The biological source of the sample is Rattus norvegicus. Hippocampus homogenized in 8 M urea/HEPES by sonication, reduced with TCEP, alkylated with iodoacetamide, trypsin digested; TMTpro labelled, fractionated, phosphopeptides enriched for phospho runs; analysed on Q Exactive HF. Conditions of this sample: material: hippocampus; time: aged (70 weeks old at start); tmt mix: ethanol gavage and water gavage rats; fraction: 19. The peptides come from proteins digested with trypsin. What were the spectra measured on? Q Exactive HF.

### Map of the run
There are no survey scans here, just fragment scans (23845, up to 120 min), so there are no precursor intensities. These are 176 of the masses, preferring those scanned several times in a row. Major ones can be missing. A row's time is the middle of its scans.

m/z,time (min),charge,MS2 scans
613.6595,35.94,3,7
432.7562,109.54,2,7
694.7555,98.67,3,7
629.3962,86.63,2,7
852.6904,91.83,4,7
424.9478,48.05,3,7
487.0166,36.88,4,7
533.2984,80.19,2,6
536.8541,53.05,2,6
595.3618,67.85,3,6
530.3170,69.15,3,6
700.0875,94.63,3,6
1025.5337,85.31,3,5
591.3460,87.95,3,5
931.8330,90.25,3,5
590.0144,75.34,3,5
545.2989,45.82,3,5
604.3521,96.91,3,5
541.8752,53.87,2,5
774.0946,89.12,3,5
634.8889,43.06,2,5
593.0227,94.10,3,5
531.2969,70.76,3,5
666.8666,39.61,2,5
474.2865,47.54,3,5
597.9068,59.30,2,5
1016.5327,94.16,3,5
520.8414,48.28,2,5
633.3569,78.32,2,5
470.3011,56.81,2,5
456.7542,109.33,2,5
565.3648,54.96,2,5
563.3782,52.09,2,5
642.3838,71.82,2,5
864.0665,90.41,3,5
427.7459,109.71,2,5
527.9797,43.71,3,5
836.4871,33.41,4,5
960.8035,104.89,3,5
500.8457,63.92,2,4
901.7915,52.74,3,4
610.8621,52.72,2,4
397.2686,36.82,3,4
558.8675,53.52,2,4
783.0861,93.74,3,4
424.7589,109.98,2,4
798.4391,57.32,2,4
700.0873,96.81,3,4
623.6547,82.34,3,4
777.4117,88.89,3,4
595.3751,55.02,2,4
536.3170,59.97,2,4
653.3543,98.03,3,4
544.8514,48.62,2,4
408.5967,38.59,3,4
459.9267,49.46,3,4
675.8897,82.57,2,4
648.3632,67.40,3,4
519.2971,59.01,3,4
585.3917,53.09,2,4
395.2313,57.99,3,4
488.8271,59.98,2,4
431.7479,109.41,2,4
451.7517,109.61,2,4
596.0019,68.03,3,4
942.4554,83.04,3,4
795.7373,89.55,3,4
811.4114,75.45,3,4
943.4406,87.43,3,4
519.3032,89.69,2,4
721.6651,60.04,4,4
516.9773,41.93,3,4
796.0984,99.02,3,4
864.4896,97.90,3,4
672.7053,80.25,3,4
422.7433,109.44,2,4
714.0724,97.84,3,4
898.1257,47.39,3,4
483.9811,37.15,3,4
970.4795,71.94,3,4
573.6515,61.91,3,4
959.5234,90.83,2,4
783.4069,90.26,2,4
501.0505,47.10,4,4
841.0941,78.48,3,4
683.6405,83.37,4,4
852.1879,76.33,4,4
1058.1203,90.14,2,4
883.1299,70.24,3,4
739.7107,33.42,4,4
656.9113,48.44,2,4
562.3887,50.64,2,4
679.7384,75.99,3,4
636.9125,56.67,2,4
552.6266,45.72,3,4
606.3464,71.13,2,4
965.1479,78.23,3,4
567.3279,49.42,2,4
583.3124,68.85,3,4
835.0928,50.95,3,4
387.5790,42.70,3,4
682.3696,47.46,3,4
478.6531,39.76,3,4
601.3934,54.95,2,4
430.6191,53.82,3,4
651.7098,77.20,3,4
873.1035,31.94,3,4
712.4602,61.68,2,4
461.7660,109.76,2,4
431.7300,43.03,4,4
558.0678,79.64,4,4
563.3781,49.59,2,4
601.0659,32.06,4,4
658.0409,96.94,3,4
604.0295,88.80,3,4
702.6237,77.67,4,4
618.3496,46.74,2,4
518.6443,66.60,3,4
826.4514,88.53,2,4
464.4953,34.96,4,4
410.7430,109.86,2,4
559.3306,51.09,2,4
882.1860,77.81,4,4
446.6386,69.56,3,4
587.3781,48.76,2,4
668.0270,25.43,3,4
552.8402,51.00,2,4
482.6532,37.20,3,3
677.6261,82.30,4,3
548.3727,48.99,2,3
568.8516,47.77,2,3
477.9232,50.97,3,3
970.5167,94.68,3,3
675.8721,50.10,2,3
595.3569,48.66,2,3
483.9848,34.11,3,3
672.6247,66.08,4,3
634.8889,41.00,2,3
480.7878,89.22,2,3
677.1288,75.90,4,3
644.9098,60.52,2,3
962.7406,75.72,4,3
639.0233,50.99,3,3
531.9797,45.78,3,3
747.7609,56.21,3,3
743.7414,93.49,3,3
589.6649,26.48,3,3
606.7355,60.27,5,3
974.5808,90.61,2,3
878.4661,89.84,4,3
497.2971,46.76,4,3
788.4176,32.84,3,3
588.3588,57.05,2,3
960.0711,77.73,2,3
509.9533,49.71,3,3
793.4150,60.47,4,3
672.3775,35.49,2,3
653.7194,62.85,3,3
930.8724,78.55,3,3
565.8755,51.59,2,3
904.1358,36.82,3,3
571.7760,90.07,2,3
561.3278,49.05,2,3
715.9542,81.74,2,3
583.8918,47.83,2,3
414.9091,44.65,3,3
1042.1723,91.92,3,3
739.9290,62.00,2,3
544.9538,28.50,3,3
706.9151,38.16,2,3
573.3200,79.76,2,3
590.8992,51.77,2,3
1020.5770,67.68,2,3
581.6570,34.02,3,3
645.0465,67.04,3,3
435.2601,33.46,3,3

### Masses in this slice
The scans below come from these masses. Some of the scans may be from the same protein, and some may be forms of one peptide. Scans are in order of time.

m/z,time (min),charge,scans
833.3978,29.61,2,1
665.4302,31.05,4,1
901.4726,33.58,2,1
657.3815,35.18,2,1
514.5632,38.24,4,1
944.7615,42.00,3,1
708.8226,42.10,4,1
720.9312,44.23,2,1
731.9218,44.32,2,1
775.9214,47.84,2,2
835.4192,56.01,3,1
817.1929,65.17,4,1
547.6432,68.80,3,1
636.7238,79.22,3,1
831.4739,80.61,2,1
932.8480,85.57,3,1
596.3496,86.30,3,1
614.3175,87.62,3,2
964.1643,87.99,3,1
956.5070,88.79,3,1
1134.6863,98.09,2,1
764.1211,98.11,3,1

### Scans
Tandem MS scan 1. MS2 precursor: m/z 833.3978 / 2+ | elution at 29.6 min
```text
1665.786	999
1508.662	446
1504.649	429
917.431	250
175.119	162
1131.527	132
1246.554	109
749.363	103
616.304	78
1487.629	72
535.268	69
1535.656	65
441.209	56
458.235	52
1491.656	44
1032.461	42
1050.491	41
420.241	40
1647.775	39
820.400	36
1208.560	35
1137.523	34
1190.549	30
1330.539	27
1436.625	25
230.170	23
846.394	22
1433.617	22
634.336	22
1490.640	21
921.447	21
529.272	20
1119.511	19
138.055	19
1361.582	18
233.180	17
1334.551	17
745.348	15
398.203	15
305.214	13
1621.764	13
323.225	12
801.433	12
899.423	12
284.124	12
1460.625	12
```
Peptide call: (tmtpro)-DDVDATESAPADR (prob. 99%)
Fragment matches:
```text
1665.786	999 = precursor
1508.662	446 = ?
1504.649	429 = ?
917.431	250 = y9
175.119	162 = y1
1131.527	132 = y11
1246.554	109 = y12
749.363	103 = b4
616.304	78 = y6
1487.629	72 = ?
535.268	69 = b2
1535.656	65 = ?
441.209	56 = y4-NH3
458.235	52 = y4
1491.656	44 = ?
1032.461	42 = y10
1050.491	41 = b7
420.241	40 = b1
1647.775	39 = ?
820.400	36 = b5
1208.560	35 = b9
1137.523	34 = b8
1190.549	30 = b9-H2O
1330.539	27 = ?
1436.625	25 = ?
230.170	23 = ?
846.394	22 = y8
1433.617	22 = ?
634.336	22 = b3
1490.640	21 = ?
921.447	21 = b6
529.272	20 = y5
1119.511	19 = b8-H2O
138.055	19 = ?
1361.582	18 = ?
233.180	17 = ?
1334.551	17 = ?
745.348	15 = y7
398.203	15 = ?
305.214	13 = tag ion
1621.764	13 = ?
323.225	12 = ?
801.433	12 = ?
899.423	12 = y9-H2O
284.124	12 = PAD internal
1460.625	12 = ?
```

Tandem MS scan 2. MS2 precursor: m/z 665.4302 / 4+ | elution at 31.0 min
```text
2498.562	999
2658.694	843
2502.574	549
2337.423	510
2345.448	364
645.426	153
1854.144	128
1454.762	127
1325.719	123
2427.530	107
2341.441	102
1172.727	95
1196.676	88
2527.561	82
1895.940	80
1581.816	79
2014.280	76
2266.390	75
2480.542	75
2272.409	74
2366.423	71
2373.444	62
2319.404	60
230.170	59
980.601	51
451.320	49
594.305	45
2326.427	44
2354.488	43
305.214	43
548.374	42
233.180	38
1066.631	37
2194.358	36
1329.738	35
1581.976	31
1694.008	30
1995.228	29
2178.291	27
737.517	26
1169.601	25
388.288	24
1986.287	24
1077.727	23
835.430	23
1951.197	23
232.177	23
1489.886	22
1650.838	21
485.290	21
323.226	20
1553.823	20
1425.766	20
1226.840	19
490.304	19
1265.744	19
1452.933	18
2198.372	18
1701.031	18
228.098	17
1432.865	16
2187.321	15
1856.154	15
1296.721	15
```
Peptide call: (tmtpro)-K(tmtpro)K(tmtpro)GPEEK(tmtpro)PPK(tmtpro) (prob. 90%)
Fragment matches:
```text
2498.562	999 = ?
2658.694	843 = precursor
2502.574	549 = ?
2337.423	510 = ?
2345.448	364 = ?
645.426	153 = y3
1854.144	128 = ?
1454.762	127 = ?
1325.719	123 = ?
2427.530	107 = ?
2341.441	102 = ?
1172.727	95 = ?
1196.676	88 = ?
2527.561	82 = ?
1895.940	80 = ?
1581.816	79 = ?
2014.280	76 = b7
2266.390	75 = ?
2480.542	75 = ?
2272.409	74 = ?
2366.423	71 = ?
2373.444	62 = ?
2319.404	60 = ?
230.170	59 = ?
980.601	51 = ?
451.320	49 = y1
594.305	45 = ?
2326.427	44 = ?
2354.488	43 = ?
305.214	43 = tag ion
548.374	42 = y2
233.180	38 = ?
1066.631	37 = ?
2194.358	36 = ?
1329.738	35 = ?
1581.976	31 = b6
1694.008	30 = ?
1995.228	29 = ?
2178.291	27 = ?
737.517	26 = b1
1169.601	25 = ?
388.288	24 = ?
1986.287	24 = a7
1077.727	23 = y4
835.430	23 = ?
1951.197	23 = ?
232.177	23 = ?
1489.886	22 = y8
1650.838	21 = ?
485.290	21 = ?
323.226	20 = ?
1553.823	20 = ?
1425.766	20 = ?
1226.840	19 = b3
490.304	19 = ?
1265.744	19 = ?
1452.933	18 = b5
2198.372	18 = ?
1701.031	18 = ?
228.098	17 = ?
1432.865	16 = y7
2187.321	15 = ?
1856.154	15 = ?
1296.721	15 = ?
```

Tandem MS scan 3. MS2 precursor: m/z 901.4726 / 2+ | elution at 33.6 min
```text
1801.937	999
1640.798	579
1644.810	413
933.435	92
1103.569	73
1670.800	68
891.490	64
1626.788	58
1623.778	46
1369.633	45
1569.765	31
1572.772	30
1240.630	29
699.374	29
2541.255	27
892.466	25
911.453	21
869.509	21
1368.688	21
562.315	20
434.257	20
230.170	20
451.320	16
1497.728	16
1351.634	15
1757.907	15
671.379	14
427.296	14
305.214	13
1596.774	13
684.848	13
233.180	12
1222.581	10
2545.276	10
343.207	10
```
Peptide call: (tmtpro)-EQHPDMSVTK(tmtpro) with a sodium ion in place of a proton (+21.982 Da) (unlocalised) (prob. 40%); alternatively other (prob. 60%)
Fragment matches:
```text
1801.937	999 = precursor
1640.798	579 = ?
1644.810	413 = ?
933.435	92 = b5
1103.569	73 = y7
1670.800	68 = ?
891.490	64 = ?
1626.788	58 = ?
1623.778	46 = ?
1369.633	45 = ?
1569.765	31 = ?
1572.772	30 = ?
1240.630	29 = y8
699.374	29 = b3
2541.255	27 = ?
892.466	25 = precursor-H2O^2+
911.453	21 = ?
869.509	21 = y5
1368.688	21 = y9
562.315	20 = b2
434.257	20 = b1
230.170	20 = ?
451.320	16 = y1
1497.728	16 = ?
1351.634	15 = b9
1757.907	15 = ?
671.379	14 = a3
427.296	14 = ?
305.214	13 = tag ion
1596.774	13 = ?
684.848	13 = y9^2+
233.180	12 = ?
1222.581	10 = ?
2545.276	10 = ?
343.207	10 = ?
```

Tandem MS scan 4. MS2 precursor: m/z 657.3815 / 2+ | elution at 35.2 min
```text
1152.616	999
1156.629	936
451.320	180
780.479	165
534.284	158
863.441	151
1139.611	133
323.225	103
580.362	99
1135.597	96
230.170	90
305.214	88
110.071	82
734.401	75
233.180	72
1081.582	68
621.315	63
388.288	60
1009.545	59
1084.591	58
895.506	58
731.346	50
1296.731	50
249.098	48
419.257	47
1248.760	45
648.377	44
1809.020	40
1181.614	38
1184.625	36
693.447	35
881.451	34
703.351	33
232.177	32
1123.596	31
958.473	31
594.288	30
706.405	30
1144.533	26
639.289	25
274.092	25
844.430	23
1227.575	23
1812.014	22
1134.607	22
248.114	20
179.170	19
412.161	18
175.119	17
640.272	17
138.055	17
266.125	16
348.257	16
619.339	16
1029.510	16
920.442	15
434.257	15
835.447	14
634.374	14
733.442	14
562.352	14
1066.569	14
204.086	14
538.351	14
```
Peptide call: (tmtpro)-GGDSLEK(tmtpro) (prob. 98%)
Fragment matches:
```text
1152.616	999 = ?
1156.629	936 = ?
451.320	180 = y1
780.479	165 = y4
534.284	158 = b3
863.441	151 = b6
1139.611	133 = ?
323.225	103 = ?
580.362	99 = y2
1135.597	96 = ?
230.170	90 = ?
305.214	88 = tag ion
110.071	82 = ?
734.401	75 = b5
233.180	72 = ?
1081.582	68 = ?
621.315	63 = b4
388.288	60 = ?
1009.545	59 = ?
1084.591	58 = ?
895.506	58 = y5
731.346	50 = ?
1296.731	50 = ?
249.098	48 = ?
419.257	47 = b2
1248.760	45 = ?
648.377	44 = precursor-H2O^2+
1809.020	40 = ?
1181.614	38 = ?
1184.625	36 = ?
693.447	35 = y3
881.451	34 = ?
703.351	33 = ?
232.177	32 = ?
1123.596	31 = ?
958.473	31 = ?
594.288	30 = ?
706.405	30 = a5
1144.533	26 = ?
639.289	25 = ?
274.092	25 = ?
844.430	23 = ?
1227.575	23 = ?
1812.014	22 = ?
1134.607	22 = ?
248.114	20 = ?
179.170	19 = ?
412.161	18 = ?
175.119	17 = ?
640.272	17 = ?
138.055	17 = ?
266.125	16 = ?
348.257	16 = ?
619.339	16 = ?
1029.510	16 = ?
920.442	15 = ?
434.257	15 = ?
835.447	14 = a6
634.374	14 = ?
733.442	14 = ?
562.352	14 = y2-H2O
1066.569	14 = ?
204.086	14 = ?
538.351	14 = ?
```

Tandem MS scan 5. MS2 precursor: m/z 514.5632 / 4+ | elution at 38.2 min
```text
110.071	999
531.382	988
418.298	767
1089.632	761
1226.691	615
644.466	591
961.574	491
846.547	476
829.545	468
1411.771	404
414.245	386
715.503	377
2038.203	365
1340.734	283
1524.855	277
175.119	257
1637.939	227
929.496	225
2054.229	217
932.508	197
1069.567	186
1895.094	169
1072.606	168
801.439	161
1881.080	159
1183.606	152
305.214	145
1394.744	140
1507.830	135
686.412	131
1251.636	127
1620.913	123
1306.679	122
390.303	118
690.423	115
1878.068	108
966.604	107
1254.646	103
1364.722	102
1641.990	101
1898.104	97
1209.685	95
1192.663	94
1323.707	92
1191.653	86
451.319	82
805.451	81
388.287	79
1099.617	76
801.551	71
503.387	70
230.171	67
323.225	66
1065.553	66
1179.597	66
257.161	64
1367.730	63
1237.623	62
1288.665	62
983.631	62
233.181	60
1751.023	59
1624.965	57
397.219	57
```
Peptide call: (tmtpro)-LILANHQDK(tmtpro)PAAR (prob. 99%)
Fragment matches:
```text
110.071	999 = imm(H)
531.382	988 = b2
418.298	767 = b1
1089.632	761 = y7
1226.691	615 = y8
644.466	591 = b3
961.574	491 = y6
846.547	476 = y5
829.545	468 = b5
1411.771	404 = y10
414.245	386 = y4
715.503	377 = b4
2038.203	365 = ?
1340.734	283 = y9
1524.855	277 = y11
175.119	257 = y1
1637.939	227 = y12
929.496	225 = ?
2054.229	217 = ?
932.508	197 = ?
1069.567	186 = ?
1895.094	169 = ?
1072.606	168 = y7-NH3
801.439	161 = ?
1881.080	159 = ?
1183.606	152 = ?
305.214	145 = tag ion
1394.744	140 = y10-NH3
1507.830	135 = y11-NH3
686.412	131 = ?
1251.636	127 = ?
1620.913	123 = y12-NH3
1306.679	122 = ?
390.303	118 = a1
690.423	115 = ?
1878.068	108 = ?
966.604	107 = b6
1254.646	103 = ?
1364.722	102 = ?
1641.990	101 = b9
1898.104	97 = ?
1209.685	95 = b8
1192.663	94 = b8-NH3
1323.707	92 = y9-NH3
1191.653	86 = ?
451.319	82 = ?
805.451	81 = ?
388.287	79 = ?
1099.617	76 = ?
801.551	71 = a5
503.387	70 = a2
230.171	67 = ?
323.225	66 = ?
1065.553	66 = ?
1179.597	66 = ?
257.161	64 = ?
1367.730	63 = ?
1237.623	62 = ?
1288.665	62 = ?
983.631	62 = ?
233.181	60 = ?
1751.023	59 = ?
1624.965	57 = b9-NH3
397.219	57 = y4-NH3
```

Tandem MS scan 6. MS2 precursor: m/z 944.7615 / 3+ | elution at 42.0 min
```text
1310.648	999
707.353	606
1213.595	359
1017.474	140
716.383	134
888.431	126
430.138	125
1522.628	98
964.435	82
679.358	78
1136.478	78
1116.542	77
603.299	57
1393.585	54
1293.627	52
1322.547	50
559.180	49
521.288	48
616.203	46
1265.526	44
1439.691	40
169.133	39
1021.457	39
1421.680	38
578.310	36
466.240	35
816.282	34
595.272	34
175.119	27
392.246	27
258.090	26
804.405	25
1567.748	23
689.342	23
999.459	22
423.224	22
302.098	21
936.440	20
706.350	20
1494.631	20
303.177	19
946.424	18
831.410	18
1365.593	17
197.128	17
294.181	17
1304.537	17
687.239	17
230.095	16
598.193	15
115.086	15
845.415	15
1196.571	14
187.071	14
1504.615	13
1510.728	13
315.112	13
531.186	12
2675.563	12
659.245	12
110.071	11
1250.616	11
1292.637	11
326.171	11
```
Peptide call: (tmtpro)-SEGEPC(cam)GDEGAEPPVEGDIHYQR (prob. 99%)
Fragment matches:
```text
1310.648	999 = y11
707.353	606 = b4
1213.595	359 = y10
1017.474	140 = y8
716.383	134 = y5
888.431	126 = y7
430.138	125 = PC(cam)GD internal
1522.628	98 = b12
964.435	82 = b6
679.358	78 = a4
1136.478	78 = b8
1116.542	77 = y9
603.299	57 = y4
1393.585	54 = b11
1293.627	52 = y11-NH3
1322.547	50 = b10
559.180	49 = PC(cam)GDE internal
521.288	48 = b2
616.203	46 = PC(cam)GDEG internal
1265.526	44 = b9
1439.691	40 = y12
169.133	39 = PV-CO internal
1021.457	39 = b7
1421.680	38 = y12-H2O
578.310	36 = b3
466.240	35 = y3
816.282	34 = ?
595.272	34 = PPVEGD internal
175.119	27 = y1
392.246	27 = b1
258.090	26 = PC(cam) internal
804.405	25 = b5
1567.748	23 = y14
689.342	23 = b4-H2O
999.459	22 = y8-H2O
423.224	22 = EPPV internal
302.098	21 = GDE internal
936.440	20 = a6
706.350	20 = ?
1494.631	20 = a12
303.177	19 = y2
946.424	18 = b6-H2O
831.410	18 = y6
1365.593	17 = a11
197.128	17 = PV internal
294.181	17 = PPV internal
1304.537	17 = b10-H2O
687.239	17 = ?
230.095	16 = PC(cam)-CO internal
598.193	15 = ?
115.086	15 = ?
845.415	15 = ?
1196.571	14 = y10-NH3
187.071	14 = EG internal
1504.615	13 = b12-H2O
1510.728	13 = y13
315.112	13 = PC(cam)G internal
531.186	12 = ?
2675.563	12 = ?
659.245	12 = ?
110.071	11 = imm(H)
1250.616	11 = ?
1292.637	11 = y11-H2O
326.171	11 = PVE internal
```

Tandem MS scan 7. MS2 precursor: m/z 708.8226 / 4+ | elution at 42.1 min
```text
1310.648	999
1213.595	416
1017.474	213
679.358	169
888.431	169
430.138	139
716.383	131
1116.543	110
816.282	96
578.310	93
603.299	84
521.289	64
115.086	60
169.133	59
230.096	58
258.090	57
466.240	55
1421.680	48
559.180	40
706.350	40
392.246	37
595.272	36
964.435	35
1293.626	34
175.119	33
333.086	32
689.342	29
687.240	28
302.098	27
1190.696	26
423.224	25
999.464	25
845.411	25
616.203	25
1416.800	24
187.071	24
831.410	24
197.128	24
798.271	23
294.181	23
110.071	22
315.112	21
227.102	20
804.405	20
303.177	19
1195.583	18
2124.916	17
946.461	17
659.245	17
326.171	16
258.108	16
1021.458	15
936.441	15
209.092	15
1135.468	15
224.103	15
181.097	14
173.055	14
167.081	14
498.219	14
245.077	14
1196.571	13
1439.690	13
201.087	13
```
The same neutral mass as scan 6, in a different charge state and at about the same time. Recurring here: that scan's y5, y6, y7, y8, y9, y10, y11 and y12.
Peptide call: (tmtpro)-SEGEPC(cam)GDEGAEPPVEGDIHYQR (prob. 99%)
Fragment matches:
```text
1310.648	999 = y11
1213.595	416 = y10
1017.474	213 = y8
679.358	169 = ?
888.431	169 = y7
430.138	139 = PC(cam)GD internal
716.383	131 = y5
1116.543	110 = y9
816.282	96 = ?
578.310	93 = b3
603.299	84 = y4
521.289	64 = b2
115.086	60 = ?
169.133	59 = PV-CO internal
230.096	58 = PC(cam)-CO internal
258.090	57 = PC(cam) internal
466.240	55 = y3
1421.680	48 = y12-H2O
559.180	40 = PC(cam)GDE internal
706.350	40 = ?
392.246	37 = b1
595.272	36 = PPVEGD internal
964.435	35 = b6
1293.626	34 = y11-NH3
175.119	33 = y1
333.086	32 = C(cam)GD internal
689.342	29 = b4-H2O
687.240	28 = ?
302.098	27 = GDE internal
1190.696	26 = ?
423.224	25 = EPPV internal
999.464	25 = y8-H2O
845.411	25 = ?
616.203	25 = PC(cam)GDEG internal
1416.800	24 = ?
187.071	24 = EG internal
831.410	24 = y6
197.128	24 = PV internal
798.271	23 = ?
294.181	23 = PPV internal
110.071	22 = imm(H)
315.112	21 = PC(cam)G internal
227.102	20 = EP internal
804.405	20 = b5
303.177	19 = y2
1195.583	18 = y10-H2O
2124.916	17 = ?
946.461	17 = ?
659.245	17 = ?
326.171	16 = PVE internal
258.108	16 = EGA internal
1021.458	15 = b7
936.441	15 = a6
209.092	15 = EP-H2O internal
1135.468	15 = ?
224.103	15 = ?
181.097	14 = ?
173.055	14 = GD internal
167.081	14 = ?
498.219	14 = PVEGD internal
245.077	14 = DE internal
1196.571	13 = y10-NH3
1439.690	13 = y12
201.087	13 = AE internal
```

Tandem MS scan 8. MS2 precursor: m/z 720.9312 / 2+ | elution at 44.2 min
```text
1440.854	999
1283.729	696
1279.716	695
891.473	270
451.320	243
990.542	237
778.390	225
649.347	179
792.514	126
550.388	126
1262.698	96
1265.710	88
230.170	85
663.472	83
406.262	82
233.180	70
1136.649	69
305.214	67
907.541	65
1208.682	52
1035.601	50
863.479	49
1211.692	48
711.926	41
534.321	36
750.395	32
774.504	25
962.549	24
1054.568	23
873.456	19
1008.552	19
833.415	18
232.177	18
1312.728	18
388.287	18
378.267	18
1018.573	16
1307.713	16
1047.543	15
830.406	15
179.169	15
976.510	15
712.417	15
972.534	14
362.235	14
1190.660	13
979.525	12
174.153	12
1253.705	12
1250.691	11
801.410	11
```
Peptide call: (tmtpro)-TQDELVK(tmtpro) (prob. 99%)
Fragment matches:
```text
1440.854	999 = precursor
1283.729	696 = ?
1279.716	695 = ?
891.473	270 = b5
451.320	243 = y1
990.542	237 = b6
778.390	225 = b4
649.347	179 = b3
792.514	126 = y4
550.388	126 = y2
1262.698	96 = ?
1265.710	88 = ?
230.170	85 = ?
663.472	83 = y3
406.262	82 = b1
233.180	70 = ?
1136.649	69 = ?
305.214	67 = tag ion
907.541	65 = y5
1208.682	52 = ?
1035.601	50 = y6
863.479	49 = a5
1211.692	48 = ?
711.926	41 = precursor-H2O^2+
534.321	36 = b2
750.395	32 = a4
774.504	25 = y4-H2O
962.549	24 = a6
1054.568	23 = ?
873.456	19 = b5-H2O
1008.552	19 = ?
833.415	18 = ?
232.177	18 = ?
1312.728	18 = ?
388.287	18 = ?
378.267	18 = a1
1018.573	16 = y6-NH3
1307.713	16 = ?
1047.543	15 = ?
830.406	15 = ?
179.169	15 = ?
976.510	15 = ?
712.417	15 = precursor-NH3^2+
972.534	14 = b6-H2O
362.235	14 = ?
1190.660	13 = ?
979.525	12 = ?
174.153	12 = ?
1253.705	12 = ?
1250.691	11 = ?
801.410	11 = ?
```

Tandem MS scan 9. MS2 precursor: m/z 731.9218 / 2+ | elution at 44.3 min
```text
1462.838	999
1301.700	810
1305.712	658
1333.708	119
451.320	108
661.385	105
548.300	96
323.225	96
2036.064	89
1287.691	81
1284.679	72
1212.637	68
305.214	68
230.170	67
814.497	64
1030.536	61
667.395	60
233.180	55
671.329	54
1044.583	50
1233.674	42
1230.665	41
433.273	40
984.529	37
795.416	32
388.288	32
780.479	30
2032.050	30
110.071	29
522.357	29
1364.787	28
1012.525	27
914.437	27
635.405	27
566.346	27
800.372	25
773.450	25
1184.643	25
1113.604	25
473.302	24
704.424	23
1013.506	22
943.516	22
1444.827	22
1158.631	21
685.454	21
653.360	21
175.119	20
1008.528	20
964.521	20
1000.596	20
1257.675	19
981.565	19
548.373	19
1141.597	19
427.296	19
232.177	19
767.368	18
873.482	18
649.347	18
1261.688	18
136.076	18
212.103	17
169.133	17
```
Peptide call: (tmtpro)-TQDELVK(tmtpro), carrying a sodium ion in place of a proton (+21.982 Da) at an undetermined site (prob. 15%); alternatively (tmtpro)-NTYLSEK(tmtpro) (prob. 15%); alternatively other (prob. 70%)
More than one sequence is compatible with the scan.
Fragment matches for the leading candidate:
```text
1462.838	999 = precursor
1301.700	810 = ?
1305.712	658 = ?
1333.708	119 = ?
451.320	108 = y1
661.385	105 = ?
548.300	96 = ?
323.225	96 = ?
2036.064	89 = ?
1287.691	81 = ?
1284.679	72 = ?
1212.637	68 = ?
305.214	68 = tag ion
230.170	67 = ?
814.497	64 = ?
1030.536	61 = ?
667.395	60 = ?
233.180	55 = ?
671.329	54 = b3
1044.583	50 = ?
1233.674	42 = ?
1230.665	41 = ?
433.273	40 = ?
984.529	37 = a6
795.416	32 = ?
388.288	32 = ?
780.479	30 = ?
2032.050	30 = ?
110.071	29 = ?
522.357	29 = ?
1364.787	28 = ?
1012.525	27 = b6
914.437	27 = ?
635.405	27 = ?
566.346	27 = ?
800.372	25 = b4
773.450	25 = ?
1184.643	25 = ?
1113.604	25 = ?
473.302	24 = ?
704.424	23 = ?
1013.506	22 = ?
943.516	22 = ?
1444.827	22 = ?
1158.631	21 = ?
685.454	21 = ?
653.360	21 = ?
175.119	20 = ?
1008.528	20 = ?
964.521	20 = ?
1000.596	20 = ?
1257.675	19 = ?
981.565	19 = ?
548.373	19 = ?
1141.597	19 = ?
427.296	19 = ?
232.177	19 = ?
767.368	18 = ?
873.482	18 = ?
649.347	18 = ?
1261.688	18 = ?
136.076	18 = ?
212.103	17 = ?
169.133	17 = ?
```

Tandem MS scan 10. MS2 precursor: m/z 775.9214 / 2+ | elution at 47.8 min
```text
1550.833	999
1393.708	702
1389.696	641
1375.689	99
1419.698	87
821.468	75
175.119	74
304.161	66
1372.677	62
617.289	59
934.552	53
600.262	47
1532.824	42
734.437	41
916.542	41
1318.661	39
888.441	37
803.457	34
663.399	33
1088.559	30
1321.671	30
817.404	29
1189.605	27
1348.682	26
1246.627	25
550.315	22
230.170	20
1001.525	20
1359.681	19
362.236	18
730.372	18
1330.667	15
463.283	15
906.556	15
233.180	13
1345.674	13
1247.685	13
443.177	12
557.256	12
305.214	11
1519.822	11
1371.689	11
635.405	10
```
Peptide call: (tmtpro)-GTSLASLPSEER (prob. 99%)
Fragment matches:
```text
1550.833	999 = precursor
1393.708	702 = ?
1389.696	641 = ?
1375.689	99 = ?
1419.698	87 = ?
821.468	75 = b6
175.119	74 = y1
304.161	66 = y2
1372.677	62 = ?
617.289	59 = y5
934.552	53 = b7
600.262	47 = y5-NH3
1532.824	42 = ?
734.437	41 = b5
916.542	41 = b7-H2O
1318.661	39 = ?
888.441	37 = y8
803.457	34 = b6-H2O
663.399	33 = b4
1088.559	30 = y10
1321.671	30 = ?
817.404	29 = y7
1189.605	27 = y11
1348.682	26 = ?
1246.627	25 = ?
550.315	22 = b3
230.170	20 = ?
1001.525	20 = y9
1359.681	19 = ?
362.236	18 = b1
730.372	18 = y6
1330.667	15 = ?
463.283	15 = b2
906.556	15 = a7
233.180	13 = ?
1345.674	13 = ?
1247.685	13 = b10
443.177	12 = PSEE internal
557.256	12 = ?
305.214	11 = tag ion
1519.822	11 = ?
1371.689	11 = ?
635.405	10 = a4
```

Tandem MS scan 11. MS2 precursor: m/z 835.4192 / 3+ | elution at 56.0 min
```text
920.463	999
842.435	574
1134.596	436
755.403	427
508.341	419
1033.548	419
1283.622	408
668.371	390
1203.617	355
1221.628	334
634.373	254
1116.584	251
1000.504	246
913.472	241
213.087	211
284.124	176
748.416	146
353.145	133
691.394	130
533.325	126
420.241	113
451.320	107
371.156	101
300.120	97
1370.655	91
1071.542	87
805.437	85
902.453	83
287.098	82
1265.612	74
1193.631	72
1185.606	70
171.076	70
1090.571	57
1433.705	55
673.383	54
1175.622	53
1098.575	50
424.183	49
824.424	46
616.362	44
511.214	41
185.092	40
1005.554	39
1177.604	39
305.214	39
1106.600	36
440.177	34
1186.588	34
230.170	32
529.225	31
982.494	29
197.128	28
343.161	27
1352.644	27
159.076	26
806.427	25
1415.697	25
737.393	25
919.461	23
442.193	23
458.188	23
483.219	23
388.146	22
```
Peptide call: (tmtpro)-DLTGGGDLTSPDASASSC(cam)GK(tmtpro) (prob. 99%)
Fragment matches:
```text
920.463	999 = b7
842.435	574 = y5
1134.596	436 = b9
755.403	427 = y4
508.341	419 = y2
1033.548	419 = b8
1283.622	408 = y10
668.371	390 = y3
1203.617	355 = b10-H2O
1221.628	334 = b10
634.373	254 = b3
1116.584	251 = b9-H2O
1000.504	246 = y7
913.472	241 = y6
213.087	211 = PD internal
284.124	176 = PDA internal
748.416	146 = b5
353.145	133 = ?
691.394	130 = b4
533.325	126 = b2
420.241	113 = b1
451.320	107 = y1
371.156	101 = SPDA internal
300.120	97 = SPD internal
1370.655	91 = y11
1071.542	87 = y8
805.437	85 = b6
902.453	83 = b7-H2O
287.098	82 = GGGD internal
1265.612	74 = y10-H2O
1193.631	72 = a10
1185.606	70 = ?
171.076	70 = ?
1090.571	57 = ?
1433.705	55 = b12
673.383	54 = b4-H2O
1175.622	53 = ?
1098.575	50 = ?
424.183	49 = ?
824.424	46 = y5-H2O
616.362	44 = b3-H2O
511.214	41 = ?
185.092	40 = SP internal
1005.554	39 = a8
1177.604	39 = ?
305.214	39 = tag ion
1106.600	36 = a9
440.177	34 = ?
1186.588	34 = ?
230.170	32 = ?
529.225	31 = PDASAS internal
982.494	29 = y7-H2O
197.128	28 = ?
343.161	27 = GGDL internal
1352.644	27 = y11-H2O
159.076	26 = TG internal
806.427	25 = ?
1415.697	25 = b12-H2O
737.393	25 = y4-H2O
919.461	23 = ?
442.193	23 = PDASA internal
458.188	23 = ?
483.219	23 = ?
388.146	22 = ?
```

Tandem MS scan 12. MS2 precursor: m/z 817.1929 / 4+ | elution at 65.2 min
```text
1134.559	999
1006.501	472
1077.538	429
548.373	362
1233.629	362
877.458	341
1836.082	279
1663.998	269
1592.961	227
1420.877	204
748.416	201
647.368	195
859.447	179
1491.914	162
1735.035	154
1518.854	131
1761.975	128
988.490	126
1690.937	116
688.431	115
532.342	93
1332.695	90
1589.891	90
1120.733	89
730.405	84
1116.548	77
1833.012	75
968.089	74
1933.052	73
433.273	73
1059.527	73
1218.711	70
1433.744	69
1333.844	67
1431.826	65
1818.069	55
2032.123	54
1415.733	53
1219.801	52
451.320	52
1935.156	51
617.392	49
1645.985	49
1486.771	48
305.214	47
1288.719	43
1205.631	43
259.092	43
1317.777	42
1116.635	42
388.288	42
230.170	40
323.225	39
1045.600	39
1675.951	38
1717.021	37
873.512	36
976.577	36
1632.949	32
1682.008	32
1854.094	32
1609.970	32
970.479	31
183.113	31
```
Peptide call: (tmtpro)-QVDTEEAGVVTAATASNVK(tmtpro)AS(ph)PK(tmtpro) (prob. 98%)
Fragment matches:
```text
1134.559	999 = b8
1006.501	472 = b6
1077.538	429 = b7
548.373	362 = y2
1233.629	362 = b9
877.458	341 = b5
1836.082	279 = y13-H3PO4
1663.998	269 = y11-H3PO4
1592.961	227 = y10-H3PO4
1420.877	204 = y8-H3PO4
748.416	201 = b4
647.368	195 = b3
859.447	179 = b5-H2O
1491.914	162 = y9-H3PO4
1735.035	154 = y12-H3PO4
1518.854	131 = y8
1761.975	128 = y11
988.490	126 = b6-H2O
1690.937	116 = y10
688.431	115 = y4-H3PO4
532.342	93 = b2
1332.695	90 = b10
1589.891	90 = y9
1120.733	89 = y5-H3PO4
730.405	84 = y16^3+
1116.548	77 = b8-H2O
1833.012	75 = y12
968.089	74 = ?
1933.052	73 = ?
433.273	73 = b1
1059.527	73 = b7-H2O
1218.711	70 = y5
1433.744	69 = b11
1333.844	67 = y7-H3PO4
1431.826	65 = y7
1818.069	55 = ?
2032.123	54 = ?
1415.733	53 = b11-H2O
1219.801	52 = y6-H3PO4
451.320	52 = y1
1935.156	51 = y14-H3PO4
617.392	49 = y3-H3PO4
1645.985	49 = ?
1486.771	48 = b12-H2O
305.214	47 = tag ion
1288.719	43 = ?
1205.631	43 = a9
259.092	43 = EE internal
1317.777	42 = y6
1116.635	42 = ?
388.288	42 = ?
230.170	40 = ?
323.225	39 = ?
1045.600	39 = ?
1675.951	38 = ?
1717.021	37 = ?
873.512	36 = ?
976.577	36 = ?
1632.949	32 = ?
1682.008	32 = ?
1854.094	32 = ?
1609.970	32 = ?
970.479	31 = ?
183.113	31 = ?
```

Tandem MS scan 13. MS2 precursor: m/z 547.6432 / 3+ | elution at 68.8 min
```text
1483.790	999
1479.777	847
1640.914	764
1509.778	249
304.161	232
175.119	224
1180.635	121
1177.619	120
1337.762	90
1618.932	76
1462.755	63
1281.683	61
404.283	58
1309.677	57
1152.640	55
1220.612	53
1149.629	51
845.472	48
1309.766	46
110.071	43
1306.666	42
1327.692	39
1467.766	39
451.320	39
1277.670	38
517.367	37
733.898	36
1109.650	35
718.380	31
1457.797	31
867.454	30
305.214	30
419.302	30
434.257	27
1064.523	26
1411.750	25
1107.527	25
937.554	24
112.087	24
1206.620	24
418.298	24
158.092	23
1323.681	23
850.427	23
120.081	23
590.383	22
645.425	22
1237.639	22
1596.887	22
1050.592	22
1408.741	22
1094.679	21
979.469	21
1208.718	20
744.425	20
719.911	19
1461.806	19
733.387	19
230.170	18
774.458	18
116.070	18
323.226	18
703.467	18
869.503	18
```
Peptide call: (tmtpro)-VLQETVLVEER plus a sodium ion in place of a proton (+21.982 Da), site not determined (prob. 90%)
Fragment matches:
```text
1483.790	999 = ?
1479.777	847 = ?
1640.914	764 = precursor
1509.778	249 = ?
304.161	232 = y2
175.119	224 = y1
1180.635	121 = ?
1177.619	120 = ?
1337.762	90 = b9
1618.932	76 = ?
1462.755	63 = ?
1281.683	61 = ?
404.283	58 = b1
1309.677	57 = ?
1152.640	55 = ?
1220.612	53 = y10-NH3
1149.629	51 = ?
845.472	48 = y7
1309.766	46 = a9
110.071	43 = ?
1306.666	42 = ?
1327.692	39 = ?
1467.766	39 = ?
451.320	39 = ?
1277.670	38 = ?
517.367	37 = b2
733.898	36 = ?
1109.650	35 = b7
718.380	31 = ?
1457.797	31 = ?
867.454	30 = ?
305.214	30 = tag ion
419.302	30 = ?
434.257	27 = ?
1064.523	26 = ?
1411.750	25 = ?
1107.527	25 = y9-NH3
937.554	24 = ?
112.087	24 = imm(R-NH3)
1206.620	24 = ?
418.298	24 = ?
158.092	23 = y1-NH3
1323.681	23 = ?
850.427	23 = ?
120.081	23 = ?
590.383	22 = ?
645.425	22 = b3
1237.639	22 = y10
1596.887	22 = ?
1050.592	22 = ?
1408.741	22 = ?
1094.679	21 = ?
979.469	21 = y8-NH3
1208.718	20 = b8
744.425	20 = y6
719.911	19 = ?
1461.806	19 = ?
733.387	19 = ?
230.170	18 = ?
774.458	18 = ?
116.070	18 = ?
323.226	18 = ?
703.467	18 = ?
869.503	18 = ?
```

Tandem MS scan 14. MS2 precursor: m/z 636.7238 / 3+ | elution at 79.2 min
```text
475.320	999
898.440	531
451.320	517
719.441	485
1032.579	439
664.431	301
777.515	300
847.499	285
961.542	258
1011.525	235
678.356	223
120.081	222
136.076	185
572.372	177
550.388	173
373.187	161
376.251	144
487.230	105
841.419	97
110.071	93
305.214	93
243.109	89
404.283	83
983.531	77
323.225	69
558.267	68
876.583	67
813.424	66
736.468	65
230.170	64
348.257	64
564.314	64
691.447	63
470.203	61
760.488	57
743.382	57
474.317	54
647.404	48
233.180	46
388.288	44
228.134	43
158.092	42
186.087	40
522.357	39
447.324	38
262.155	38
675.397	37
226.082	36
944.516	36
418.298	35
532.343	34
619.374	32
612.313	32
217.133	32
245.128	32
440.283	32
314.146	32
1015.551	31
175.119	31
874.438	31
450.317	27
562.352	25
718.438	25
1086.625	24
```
Peptide call: (tmtpro)-AVPFQNAVLNVK(tmtpro) (prob. 99%)
Fragment matches:
```text
475.320	999 = b2
898.440	531 = ?
451.320	517 = y1
719.441	485 = b4
1032.579	439 = b7
664.431	301 = y3
777.515	300 = y4
847.499	285 = b5
961.542	258 = b6
1011.525	235 = ?
678.356	223 = ?
120.081	222 = imm(F)
136.076	185 = ?
572.372	177 = b3
550.388	173 = y2
373.187	161 = PFQ internal
376.251	144 = b1
487.230	105 = PFQN internal
841.419	97 = ?
110.071	93 = ?
305.214	93 = tag ion
243.109	89 = QN internal
404.283	83 = ?
983.531	77 = ?
323.225	69 = ?
558.267	68 = PFQNA internal
876.583	67 = y5
813.424	66 = ?
736.468	65 = ?
230.170	64 = ?
348.257	64 = a1
564.314	64 = ?
691.447	63 = a4
470.203	61 = ?
760.488	57 = y4-NH3
743.382	57 = ?
474.317	54 = y6^2+
647.404	48 = y3-NH3
233.180	46 = ?
388.288	44 = ?
228.134	43 = LN internal
158.092	42 = NA-CO internal
186.087	40 = NA internal
522.357	39 = ?
447.324	38 = a2
262.155	38 = ?
675.397	37 = ?
226.082	36 = ?
944.516	36 = b6-NH3
418.298	35 = ?
532.343	34 = ?
619.374	32 = ?
612.313	32 = ?
217.133	32 = PF-CO internal
245.128	32 = PF internal
440.283	32 = ?
314.146	32 = QNA internal
1015.551	31 = b7-NH3
175.119	31 = ?
874.438	31 = ?
450.317	27 = ?
562.352	25 = ?
718.438	25 = ?
1086.625	24 = ?
```

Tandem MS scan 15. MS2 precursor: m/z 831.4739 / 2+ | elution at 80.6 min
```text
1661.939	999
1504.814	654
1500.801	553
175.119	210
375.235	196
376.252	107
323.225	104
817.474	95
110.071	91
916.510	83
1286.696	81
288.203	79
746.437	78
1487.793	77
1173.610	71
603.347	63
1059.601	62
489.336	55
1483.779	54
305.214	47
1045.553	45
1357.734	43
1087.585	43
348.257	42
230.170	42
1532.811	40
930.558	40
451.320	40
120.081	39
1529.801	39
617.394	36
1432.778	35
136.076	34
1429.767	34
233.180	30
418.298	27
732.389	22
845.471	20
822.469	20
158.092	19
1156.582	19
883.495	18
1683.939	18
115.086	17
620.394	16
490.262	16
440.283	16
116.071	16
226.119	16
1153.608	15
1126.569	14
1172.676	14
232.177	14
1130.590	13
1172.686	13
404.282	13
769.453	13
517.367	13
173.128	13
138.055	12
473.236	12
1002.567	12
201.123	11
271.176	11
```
Peptide call: (tmtpro)-AIQEALELDSIR (prob. 99%)
Fragment matches:
```text
1661.939	999 = precursor
1504.814	654 = ?
1500.801	553 = ?
175.119	210 = y1
375.235	196 = y3
376.252	107 = b1
323.225	104 = ?
817.474	95 = b5
110.071	91 = ?
916.510	83 = y8
1286.696	81 = y11
288.203	79 = y2
746.437	78 = b4
1487.793	77 = ?
1173.610	71 = y10
603.347	63 = y5
1059.601	62 = b7
489.336	55 = b2
1483.779	54 = ?
305.214	47 = tag ion
1045.553	45 = y9
1357.734	43 = ?
1087.585	43 = ?
348.257	42 = a1
230.170	42 = ?
1532.811	40 = ?
930.558	40 = b6
451.320	40 = ?
120.081	39 = ?
1529.801	39 = ?
617.394	36 = b3
1432.778	35 = ?
136.076	34 = ?
1429.767	34 = ?
233.180	30 = ?
418.298	27 = ?
732.389	22 = y6
845.471	20 = y7
822.469	20 = precursor-H2O^2+
158.092	19 = y1-NH3
1156.582	19 = y10-NH3
883.495	18 = ?
1683.939	18 = ?
115.086	17 = ?
620.394	16 = ?
490.262	16 = y4
440.283	16 = ?
116.071	16 = ?
226.119	16 = ?
1153.608	15 = ?
1126.569	14 = ?
1172.676	14 = ?
232.177	14 = ?
1130.590	13 = ?
1172.686	13 = b8
404.282	13 = ?
769.453	13 = ?
517.367	13 = ?
173.128	13 = ?
138.055	12 = ?
473.236	12 = y4-NH3
1002.567	12 = ?
201.123	11 = ?
271.176	11 = y2-NH3
```

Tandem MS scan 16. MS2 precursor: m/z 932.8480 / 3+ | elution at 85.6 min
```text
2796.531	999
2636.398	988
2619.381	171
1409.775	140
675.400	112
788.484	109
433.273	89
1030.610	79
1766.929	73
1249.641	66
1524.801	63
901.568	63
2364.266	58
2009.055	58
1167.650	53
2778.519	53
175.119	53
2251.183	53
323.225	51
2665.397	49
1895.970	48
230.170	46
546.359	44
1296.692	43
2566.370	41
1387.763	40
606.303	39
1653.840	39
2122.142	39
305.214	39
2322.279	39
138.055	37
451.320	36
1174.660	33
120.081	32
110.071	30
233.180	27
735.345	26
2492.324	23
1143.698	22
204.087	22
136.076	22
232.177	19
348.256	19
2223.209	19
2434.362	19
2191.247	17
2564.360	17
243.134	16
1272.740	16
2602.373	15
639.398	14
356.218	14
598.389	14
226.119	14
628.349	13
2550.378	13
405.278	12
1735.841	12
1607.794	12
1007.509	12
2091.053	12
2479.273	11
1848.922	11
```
Peptide call: (tmtpro)-QIEILELEDLEK(tmtpro)EC(cam)SLAR (prob. 99%)
Fragment matches:
```text
2796.531	999 = precursor
2636.398	988 = ?
2619.381	171 = ?
1409.775	140 = y9
675.400	112 = b3
788.484	109 = b4
433.273	89 = b1
1030.610	79 = b6
1766.929	73 = y12
1249.641	66 = ?
1524.801	63 = y10
901.568	63 = b5
2364.266	58 = y17
2009.055	58 = y14
1167.650	53 = y7
2778.519	53 = ?
175.119	53 = y1
2251.183	53 = y16
323.225	51 = ?
2665.397	49 = ?
1895.970	48 = y13
230.170	46 = ?
546.359	44 = b2
1296.692	43 = y8
2566.370	41 = ?
1387.763	40 = b9
606.303	39 = y5
1653.840	39 = y11
2122.142	39 = y15
305.214	39 = tag ion
2322.279	39 = ?
138.055	37 = ?
451.320	36 = ?
1174.660	33 = ?
120.081	32 = ?
110.071	30 = ?
233.180	27 = ?
735.345	26 = y6
2492.324	23 = ?
1143.698	22 = b7
204.087	22 = ?
136.076	22 = ?
232.177	19 = ?
348.256	19 = ?
2223.209	19 = ?
2434.362	19 = ?
2191.247	17 = b13
2564.360	17 = ?
243.134	16 = ?
1272.740	16 = b8
2602.373	15 = ?
639.398	14 = ?
356.218	14 = IEI internal
598.389	14 = ?
226.119	14 = ?
628.349	13 = ?
2550.378	13 = ?
405.278	12 = a1
1735.841	12 = ?
1607.794	12 = ?
1007.509	12 = ?
2091.053	12 = ?
2479.273	11 = ?
1848.922	11 = ?
```

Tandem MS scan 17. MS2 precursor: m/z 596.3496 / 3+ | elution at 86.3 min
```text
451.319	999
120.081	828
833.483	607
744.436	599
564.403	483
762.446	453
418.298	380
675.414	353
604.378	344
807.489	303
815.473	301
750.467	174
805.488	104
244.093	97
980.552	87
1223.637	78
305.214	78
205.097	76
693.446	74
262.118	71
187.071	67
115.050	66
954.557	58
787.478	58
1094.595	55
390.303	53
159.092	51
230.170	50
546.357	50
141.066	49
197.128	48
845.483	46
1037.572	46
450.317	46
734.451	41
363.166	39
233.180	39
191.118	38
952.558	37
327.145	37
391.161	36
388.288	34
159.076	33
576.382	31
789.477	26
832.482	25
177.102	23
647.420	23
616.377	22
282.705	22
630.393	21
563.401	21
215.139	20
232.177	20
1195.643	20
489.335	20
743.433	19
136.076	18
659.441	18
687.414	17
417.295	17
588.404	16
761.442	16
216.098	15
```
Peptide call: (tmtpro)-LWASAFGGEIK(tmtpro) (prob. 99%)
Fragment matches:
```text
451.319	999 = y1
120.081	828 = imm(F)
833.483	607 = b5
744.436	599 = b4-H2O
564.403	483 = y2
762.446	453 = b4
418.298	380 = b1
675.414	353 = b3
604.378	344 = b2
807.489	303 = y5
815.473	301 = b5-H2O
750.467	174 = y4
805.488	104 = a5
244.093	97 = GGE internal
980.552	87 = b6
1223.637	78 = b9
305.214	78 = tag ion
205.097	76 = FG internal
693.446	74 = y3
262.118	71 = FGG internal
187.071	67 = GE internal
115.050	66 = GG internal
954.557	58 = y6
787.478	58 = ?
1094.595	55 = b8
390.303	53 = a1
159.092	51 = imm(W)
230.170	50 = ?
546.357	50 = ?
141.066	49 = AS-H2O internal
197.128	48 = ?
845.483	46 = ?
1037.572	46 = b7
450.317	46 = ?
734.451	41 = a4
363.166	39 = SAFG internal
233.180	39 = ?
191.118	38 = ?
952.558	37 = a6
327.145	37 = ?
391.161	36 = FGGE internal
388.288	34 = ?
159.076	33 = AS internal
576.382	31 = a2
789.477	26 = y5-H2O
832.482	25 = ?
177.102	23 = FG-CO internal
647.420	23 = a3
616.377	22 = ?
282.705	22 = y2^2+
630.393	21 = ?
563.401	21 = ?
215.139	20 = ?
232.177	20 = ?
1195.643	20 = a9
489.335	20 = ?
743.433	19 = ?
136.076	18 = ?
659.441	18 = ?
687.414	17 = ?
417.295	17 = ?
588.404	16 = ?
761.442	16 = ?
216.098	15 = ?
```

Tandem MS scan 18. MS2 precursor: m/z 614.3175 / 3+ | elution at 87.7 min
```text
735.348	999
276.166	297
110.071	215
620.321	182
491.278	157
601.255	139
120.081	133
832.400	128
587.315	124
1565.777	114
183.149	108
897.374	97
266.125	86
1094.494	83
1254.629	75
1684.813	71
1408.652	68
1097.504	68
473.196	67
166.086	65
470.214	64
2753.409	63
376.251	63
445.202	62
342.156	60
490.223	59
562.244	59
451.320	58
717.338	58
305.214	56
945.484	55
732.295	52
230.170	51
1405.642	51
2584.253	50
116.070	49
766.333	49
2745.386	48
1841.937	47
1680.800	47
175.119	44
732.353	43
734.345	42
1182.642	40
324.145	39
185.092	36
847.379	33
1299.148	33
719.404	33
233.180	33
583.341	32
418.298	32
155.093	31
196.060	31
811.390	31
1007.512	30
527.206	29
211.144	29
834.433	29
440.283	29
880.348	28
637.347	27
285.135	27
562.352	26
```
Peptide call: (tmtpro)-LWDDGIIDPVDTR, carrying a sodium ion in place of a proton (+21.982 Da) at an undetermined site (prob. 90%)
Fragment matches:
```text
735.348	999 = ?
276.166	297 = y2
110.071	215 = ?
620.321	182 = ?
491.278	157 = ?
601.255	139 = ?
120.081	133 = ?
832.400	128 = ?
587.315	124 = y5
1565.777	114 = b11
183.149	108 = ?
897.374	97 = ?
266.125	86 = ?
1094.494	83 = ?
1254.629	75 = b8
1684.813	71 = ?
1408.652	68 = ?
1097.504	68 = ?
473.196	67 = ?
166.086	65 = ?
470.214	64 = ?
2753.409	63 = ?
376.251	63 = ?
445.202	62 = ?
342.156	60 = ?
490.223	59 = ?
562.244	59 = ?
451.320	58 = ?
717.338	58 = ?
305.214	56 = tag ion
945.484	55 = ?
732.295	52 = ?
230.170	51 = ?
1405.642	51 = y12-H2O
2584.253	50 = ?
116.070	49 = ?
766.333	49 = ?
2745.386	48 = ?
1841.937	47 = ?
1680.800	47 = ?
175.119	44 = y1
732.353	43 = ?
734.345	42 = ?
1182.642	40 = ?
324.145	39 = ?
185.092	36 = ?
847.379	33 = ?
1299.148	33 = ?
719.404	33 = b3
233.180	33 = ?
583.341	32 = ?
418.298	32 = b1
155.093	31 = ?
196.060	31 = ?
811.390	31 = ?
1007.512	30 = y9
527.206	29 = ?
211.144	29 = ?
834.433	29 = b4
440.283	29 = ?
880.348	28 = ?
637.347	27 = ?
285.135	27 = ?
562.352	26 = ?
```

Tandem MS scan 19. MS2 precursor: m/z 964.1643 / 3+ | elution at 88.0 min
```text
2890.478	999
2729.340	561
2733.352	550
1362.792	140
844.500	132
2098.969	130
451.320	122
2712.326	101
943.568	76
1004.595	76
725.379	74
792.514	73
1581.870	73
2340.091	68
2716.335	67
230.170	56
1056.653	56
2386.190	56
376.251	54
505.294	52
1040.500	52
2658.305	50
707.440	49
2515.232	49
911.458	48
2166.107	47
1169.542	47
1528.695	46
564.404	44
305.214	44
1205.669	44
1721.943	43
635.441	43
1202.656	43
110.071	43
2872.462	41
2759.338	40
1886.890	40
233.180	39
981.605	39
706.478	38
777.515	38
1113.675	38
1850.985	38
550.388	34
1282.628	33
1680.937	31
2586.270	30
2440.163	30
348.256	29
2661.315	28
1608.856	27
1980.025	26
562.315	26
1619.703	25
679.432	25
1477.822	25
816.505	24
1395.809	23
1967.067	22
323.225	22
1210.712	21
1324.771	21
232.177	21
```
Peptide call: (tmtpro)-AEGYWEELMDTTRPDIEVK(tmtpro) (prob. 99%)
Fragment matches:
```text
2890.478	999 = precursor
2729.340	561 = ?
2733.352	550 = ?
1362.792	140 = y9
844.500	132 = ?
2098.969	130 = b15
451.320	122 = y1
2712.326	101 = ?
943.568	76 = ?
1004.595	76 = y6
725.379	74 = b4
792.514	73 = y4
1581.870	73 = ?
2340.091	68 = ?
2716.335	67 = ?
230.170	56 = ?
1056.653	56 = ?
2386.190	56 = y17
376.251	54 = b1
505.294	52 = b2
1040.500	52 = b6
2658.305	50 = ?
707.440	49 = ?
2515.232	49 = y18
911.458	48 = b5
2166.107	47 = y15
1169.542	47 = b7
1528.695	46 = b10
564.404	44 = ?
305.214	44 = tag ion
1205.669	44 = ?
1721.943	43 = y12
635.441	43 = ?
1202.656	43 = ?
110.071	43 = ?
2872.462	41 = ?
2759.338	40 = ?
1886.890	40 = b13
233.180	39 = ?
981.605	39 = ?
706.478	38 = ?
777.515	38 = ?
1113.675	38 = ?
1850.985	38 = y13
550.388	34 = y2
1282.628	33 = b8
1680.937	31 = ?
2586.270	30 = ?
2440.163	30 = b18
348.256	29 = a1
2661.315	28 = ?
1608.856	27 = y11
1980.025	26 = y14
562.315	26 = b3
1619.703	25 = ?
679.432	25 = y3
1477.822	25 = y10
816.505	24 = ?
1395.809	23 = ?
1967.067	22 = ?
323.225	22 = ?
1210.712	21 = ?
1324.771	21 = ?
232.177	21 = ?
```

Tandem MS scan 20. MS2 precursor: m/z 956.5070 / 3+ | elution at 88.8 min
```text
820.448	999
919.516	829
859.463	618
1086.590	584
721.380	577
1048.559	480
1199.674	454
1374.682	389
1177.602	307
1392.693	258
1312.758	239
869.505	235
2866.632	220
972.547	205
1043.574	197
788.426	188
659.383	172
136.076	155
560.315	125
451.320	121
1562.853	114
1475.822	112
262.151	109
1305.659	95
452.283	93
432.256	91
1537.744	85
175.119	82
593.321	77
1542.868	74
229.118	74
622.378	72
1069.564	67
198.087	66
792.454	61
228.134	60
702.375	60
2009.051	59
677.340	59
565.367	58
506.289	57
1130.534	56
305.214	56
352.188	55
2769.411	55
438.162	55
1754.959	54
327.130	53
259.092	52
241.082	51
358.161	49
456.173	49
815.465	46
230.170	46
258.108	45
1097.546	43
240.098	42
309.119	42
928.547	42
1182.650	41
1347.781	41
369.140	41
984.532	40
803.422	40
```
Peptide call: (tmtpro)-SNSQVVEEQSYLLNIAEVQAVSR (prob. 99%)
Fragment matches:
```text
820.448	999 = b5
919.516	829 = b6
859.463	618 = y8
1086.590	584 = y10
721.380	577 = b4
1048.559	480 = b7
1199.674	454 = y11
1374.682	389 = b10-H2O
1177.602	307 = b8
1392.693	258 = b10
1312.758	239 = y12
869.505	235 = ?
2866.632	220 = ?
972.547	205 = y9
1043.574	197 = ?
788.426	188 = y7
659.383	172 = y6
136.076	155 = imm(Y)
560.315	125 = y5
451.320	121 = ?
1562.853	114 = y14
1475.822	112 = y13
262.151	109 = y2
1305.659	95 = b9
452.283	93 = ?
432.256	91 = y4
1537.744	85 = b11-H2O
175.119	82 = y1
593.321	77 = b3
1542.868	74 = ?
229.118	74 = VE internal
622.378	72 = ?
1069.564	67 = y10-NH3
198.087	66 = ?
792.454	61 = a5
228.134	60 = QV internal
702.375	60 = ?
2009.051	59 = b15
677.340	59 = ?
565.367	58 = ?
506.289	57 = b2
1130.534	56 = ?
305.214	56 = tag ion
352.188	55 = ?
2769.411	55 = ?
438.162	55 = ?
1754.959	54 = ?
327.130	53 = ?
259.092	52 = EE internal
241.082	51 = EE-H2O internal
358.161	49 = VEE internal
456.173	49 = ?
815.465	46 = ?
230.170	46 = ?
258.108	45 = EQ internal
1097.546	43 = ?
240.098	42 = EQ-H2O internal
309.119	42 = ?
928.547	42 = ?
1182.650	41 = y11-NH3
1347.781	41 = ?
369.140	41 = ?
984.532	40 = ?
803.422	40 = b5-NH3
```

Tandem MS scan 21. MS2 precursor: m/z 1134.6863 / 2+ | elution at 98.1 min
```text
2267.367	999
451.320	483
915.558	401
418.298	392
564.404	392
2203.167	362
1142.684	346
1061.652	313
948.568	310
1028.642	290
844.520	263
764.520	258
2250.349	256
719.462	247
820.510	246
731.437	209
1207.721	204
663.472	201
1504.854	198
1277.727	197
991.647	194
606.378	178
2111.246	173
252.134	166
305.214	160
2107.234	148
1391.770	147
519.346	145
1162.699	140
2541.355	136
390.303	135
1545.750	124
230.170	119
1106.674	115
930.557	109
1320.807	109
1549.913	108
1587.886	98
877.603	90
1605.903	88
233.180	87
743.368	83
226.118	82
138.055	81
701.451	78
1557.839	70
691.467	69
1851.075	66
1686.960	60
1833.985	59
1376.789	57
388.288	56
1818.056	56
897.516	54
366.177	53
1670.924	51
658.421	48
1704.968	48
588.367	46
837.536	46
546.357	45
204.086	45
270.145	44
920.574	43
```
Peptide call: (tmtpro)-ITSLTQLTDNLTVLK(tmtpro) (prob. 99%)
Fragment matches:
```text
2267.367	999 = ?
451.320	483 = y1
915.558	401 = ?
418.298	392 = b1
564.404	392 = y2
2203.167	362 = ?
1142.684	346 = ?
1061.652	313 = b7
948.568	310 = b6
1028.642	290 = ?
844.520	263 = ?
764.520	258 = y4
2250.349	256 = ?
719.462	247 = b4
820.510	246 = b5
731.437	209 = ?
1207.721	204 = y8
663.472	201 = y3
1504.854	198 = b11
1277.727	197 = b9
991.647	194 = y6
606.378	178 = b3
2111.246	173 = ?
252.134	166 = ?
305.214	160 = tag ion
2107.234	148 = ?
1391.770	147 = b10
519.346	145 = b2
1162.699	140 = b8
2541.355	136 = ?
390.303	135 = a1
1545.750	124 = ?
230.170	119 = ?
1106.674	115 = y7
930.557	109 = b6-H2O
1320.807	109 = y9
1549.913	108 = y11
1587.886	98 = b12-H2O
877.603	90 = y5
1605.903	88 = b12
233.180	87 = ?
743.368	83 = ?
226.118	82 = ?
138.055	81 = ?
701.451	78 = b4-H2O
1557.839	70 = ?
691.467	69 = a4
1851.075	66 = y14
1686.960	60 = b13-H2O
1833.985	59 = ?
1376.789	57 = ?
388.288	56 = ?
1818.056	56 = b14
897.516	54 = ?
366.177	53 = ?
1670.924	51 = ?
658.421	48 = ?
1704.968	48 = b13
588.367	46 = b3-H2O
837.536	46 = ?
546.357	45 = ?
204.086	45 = ?
270.145	44 = ?
920.574	43 = a6
```

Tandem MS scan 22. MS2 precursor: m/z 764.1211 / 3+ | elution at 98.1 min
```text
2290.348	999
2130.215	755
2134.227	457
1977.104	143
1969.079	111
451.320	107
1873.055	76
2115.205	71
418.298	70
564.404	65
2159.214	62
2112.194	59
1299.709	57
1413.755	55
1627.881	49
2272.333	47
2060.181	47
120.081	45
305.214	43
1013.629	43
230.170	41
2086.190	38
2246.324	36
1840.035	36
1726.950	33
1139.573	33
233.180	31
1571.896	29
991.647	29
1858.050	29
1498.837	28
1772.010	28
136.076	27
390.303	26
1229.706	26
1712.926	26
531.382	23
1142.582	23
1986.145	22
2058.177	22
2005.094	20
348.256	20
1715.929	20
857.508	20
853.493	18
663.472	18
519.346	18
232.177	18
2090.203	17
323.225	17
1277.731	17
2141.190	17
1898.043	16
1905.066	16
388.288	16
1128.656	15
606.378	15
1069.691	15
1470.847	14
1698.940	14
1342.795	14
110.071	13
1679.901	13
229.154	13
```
Relative to scan 21, the neutral mass is about 21.98 Da heavier. The peaks in common include scan 21's b1, b2, b3, y1, y2, y3 and y6. Shifted by that mass: that scan's b9 to 1299.709, b10 to 1413.755, b12 to 1627.881, b13 to 1726.950, b14 to 1840.035.
Peptide call: (tmtpro)-ITSLTQLTDNLTVLK(tmtpro) with a sodium ion in place of a proton (+21.982 Da); the site is not settled (prob. 90%)
Fragment matches:
```text
2290.348	999 = precursor
2130.215	755 = ?
2134.227	457 = ?
1977.104	143 = ?
1969.079	111 = ?
451.320	107 = y1
1873.055	76 = y14
2115.205	71 = ?
418.298	70 = b1
564.404	65 = y2
2159.214	62 = ?
2112.194	59 = ?
1299.709	57 = b9
1413.755	55 = b10
1627.881	49 = b12
2272.333	47 = ?
2060.181	47 = ?
120.081	45 = ?
305.214	43 = tag ion
1013.629	43 = ?
230.170	41 = ?
2086.190	38 = ?
2246.324	36 = ?
1840.035	36 = b14
1726.950	33 = b13
1139.573	33 = ?
233.180	31 = ?
1571.896	29 = y11
991.647	29 = y6
1858.050	29 = ?
1498.837	28 = ?
1772.010	28 = y13
136.076	27 = ?
390.303	26 = a1
1229.706	26 = y8
1712.926	26 = ?
531.382	23 = ?
1142.582	23 = ?
1986.145	22 = ?
2058.177	22 = ?
2005.094	20 = ?
348.256	20 = ?
1715.929	20 = ?
857.508	20 = ?
853.493	18 = ?
663.472	18 = y3
519.346	18 = b2
232.177	18 = ?
2090.203	17 = ?
323.225	17 = ?
1277.731	17 = ?
2141.190	17 = ?
1898.043	16 = ?
1905.066	16 = ?
388.288	16 = ?
1128.656	15 = y7
606.378	15 = b3
1069.691	15 = ?
1470.847	14 = y10
1698.940	14 = ?
1342.795	14 = y9
110.071	13 = ?
1679.901	13 = ?
229.154	13 = ?
```

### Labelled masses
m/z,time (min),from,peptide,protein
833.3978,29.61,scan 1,(tmtpro)-DDVDATESAPADR,Epb41l3
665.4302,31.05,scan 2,(tmtpro)-K(tmtpro)K(tmtpro)GPEEK(tmtpro)PPK(tmtpro),Psip1
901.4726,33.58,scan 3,(tmtpro)-EQHPDMSVTK(tmtpro) with a sodium ion in place of a proton (+21.982 Da); the site is not settled (only a guess),"Epb41l3, if the peptide is right"
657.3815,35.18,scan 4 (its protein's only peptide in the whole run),(tmtpro)-GGDSLEK(tmtpro),C2h4orf54 (rests on one peptide)
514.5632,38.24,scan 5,(tmtpro)-LILANHQDK(tmtpro)PAAR,Arl15
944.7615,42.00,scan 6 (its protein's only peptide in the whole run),(tmtpro)-SEGEPC(cam)GDEGAEPPVEGDIHYQR,Slc32a1 (rests on one peptide)
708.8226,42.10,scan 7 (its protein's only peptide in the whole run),(tmtpro)-SEGEPC(cam)GDEGAEPPVEGDIHYQR,Slc32a1 (rests on one peptide)
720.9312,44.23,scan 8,(tmtpro)-TQDELVK(tmtpro),Epb41l3
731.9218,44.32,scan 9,(tmtpro)-TQDELVK(tmtpro) with a sodium ion in place of a proton (+21.982 Da) (unlocalised) (only a guess),"Epb41l3, if the peptide is right"
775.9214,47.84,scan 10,(tmtpro)-GTSLASLPSEER,Ppp1r9a
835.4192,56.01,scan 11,(tmtpro)-DLTGGGDLTSPDASASSC(cam)GK(tmtpro),Ppp1r9a
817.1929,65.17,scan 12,(tmtpro)-QVDTEEAGVVTAATASNVK(tmtpro)AS(ph)PK(tmtpro),Psip1
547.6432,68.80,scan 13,(tmtpro)-VLQETVLVEER with a sodium ion in place of a proton (+21.982 Da) (unlocalised),Epb41l3
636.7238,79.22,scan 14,(tmtpro)-AVPFQNAVLNVK(tmtpro),Arl15
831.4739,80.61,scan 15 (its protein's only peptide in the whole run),(tmtpro)-AIQEALELDSIR,Arl2 (rests on one peptide)
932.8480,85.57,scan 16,(tmtpro)-QIEILELEDLEK(tmtpro)EC(cam)SLAR,Nup160
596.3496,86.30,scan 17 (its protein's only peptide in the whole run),(tmtpro)-LWASAFGGEIK(tmtpro),Cacna2d3 (rests on one peptide)
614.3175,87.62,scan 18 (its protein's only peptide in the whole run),"(tmtpro)-LWDDGIIDPVDTR plus a sodium ion in place of a proton (+21.982 Da), site not determined",Mccc2 (rests on one peptide)
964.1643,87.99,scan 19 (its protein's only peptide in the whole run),(tmtpro)-AEGYWEELMDTTRPDIEVK(tmtpro),Fbxo44 (rests on one peptide)
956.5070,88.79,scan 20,(tmtpro)-SNSQVVEEQSYLLNIAEVQAVSR,Trim32
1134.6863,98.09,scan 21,(tmtpro)-ITSLTQLTDNLTVLK(tmtpro),Trim32
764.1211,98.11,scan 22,(tmtpro)-ITSLTQLTDNLTVLK(tmtpro) with a sodium ion in place of a proton (+21.982 Da); the site is not settled,Trim32

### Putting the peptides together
- Scans 1, 8 and 13: 3 peptides of Erythrocyte membrane protein band 4.1-like 3 (Epb41l3, A6KF70). These scans cover residues 740-746, 867-877 and 894-906 of its 1105 residues. Scans 3 and 9 may belong here too.
- Scans 2 and 12: 2 peptides of PC4 and SFRS1-interacting protein (Psip1, Q812D1). These scans cover residues 156-178 and 218-227 of its 528 residues.
- Scans 5 and 14: 2 peptides of ADP-ribosylation factor like GTPase 15 (Arl15, A0ABK0LJG8). These scans cover residues 123-134 and 191-203 of its 257 residues.
- Scans 10 and 11: 2 peptides of Neurabin-1 (Ppp1r9a, O35867). These scans cover residues 286-297 and 363-382 of its 1095 residues.
- Scans 20, 21 and 22: 2 peptides of E3 ubiquitin-protein ligase TRIM32 (Trim32, Q66H79). These scans cover residues 71-85 and 217-239 of its 655 residues.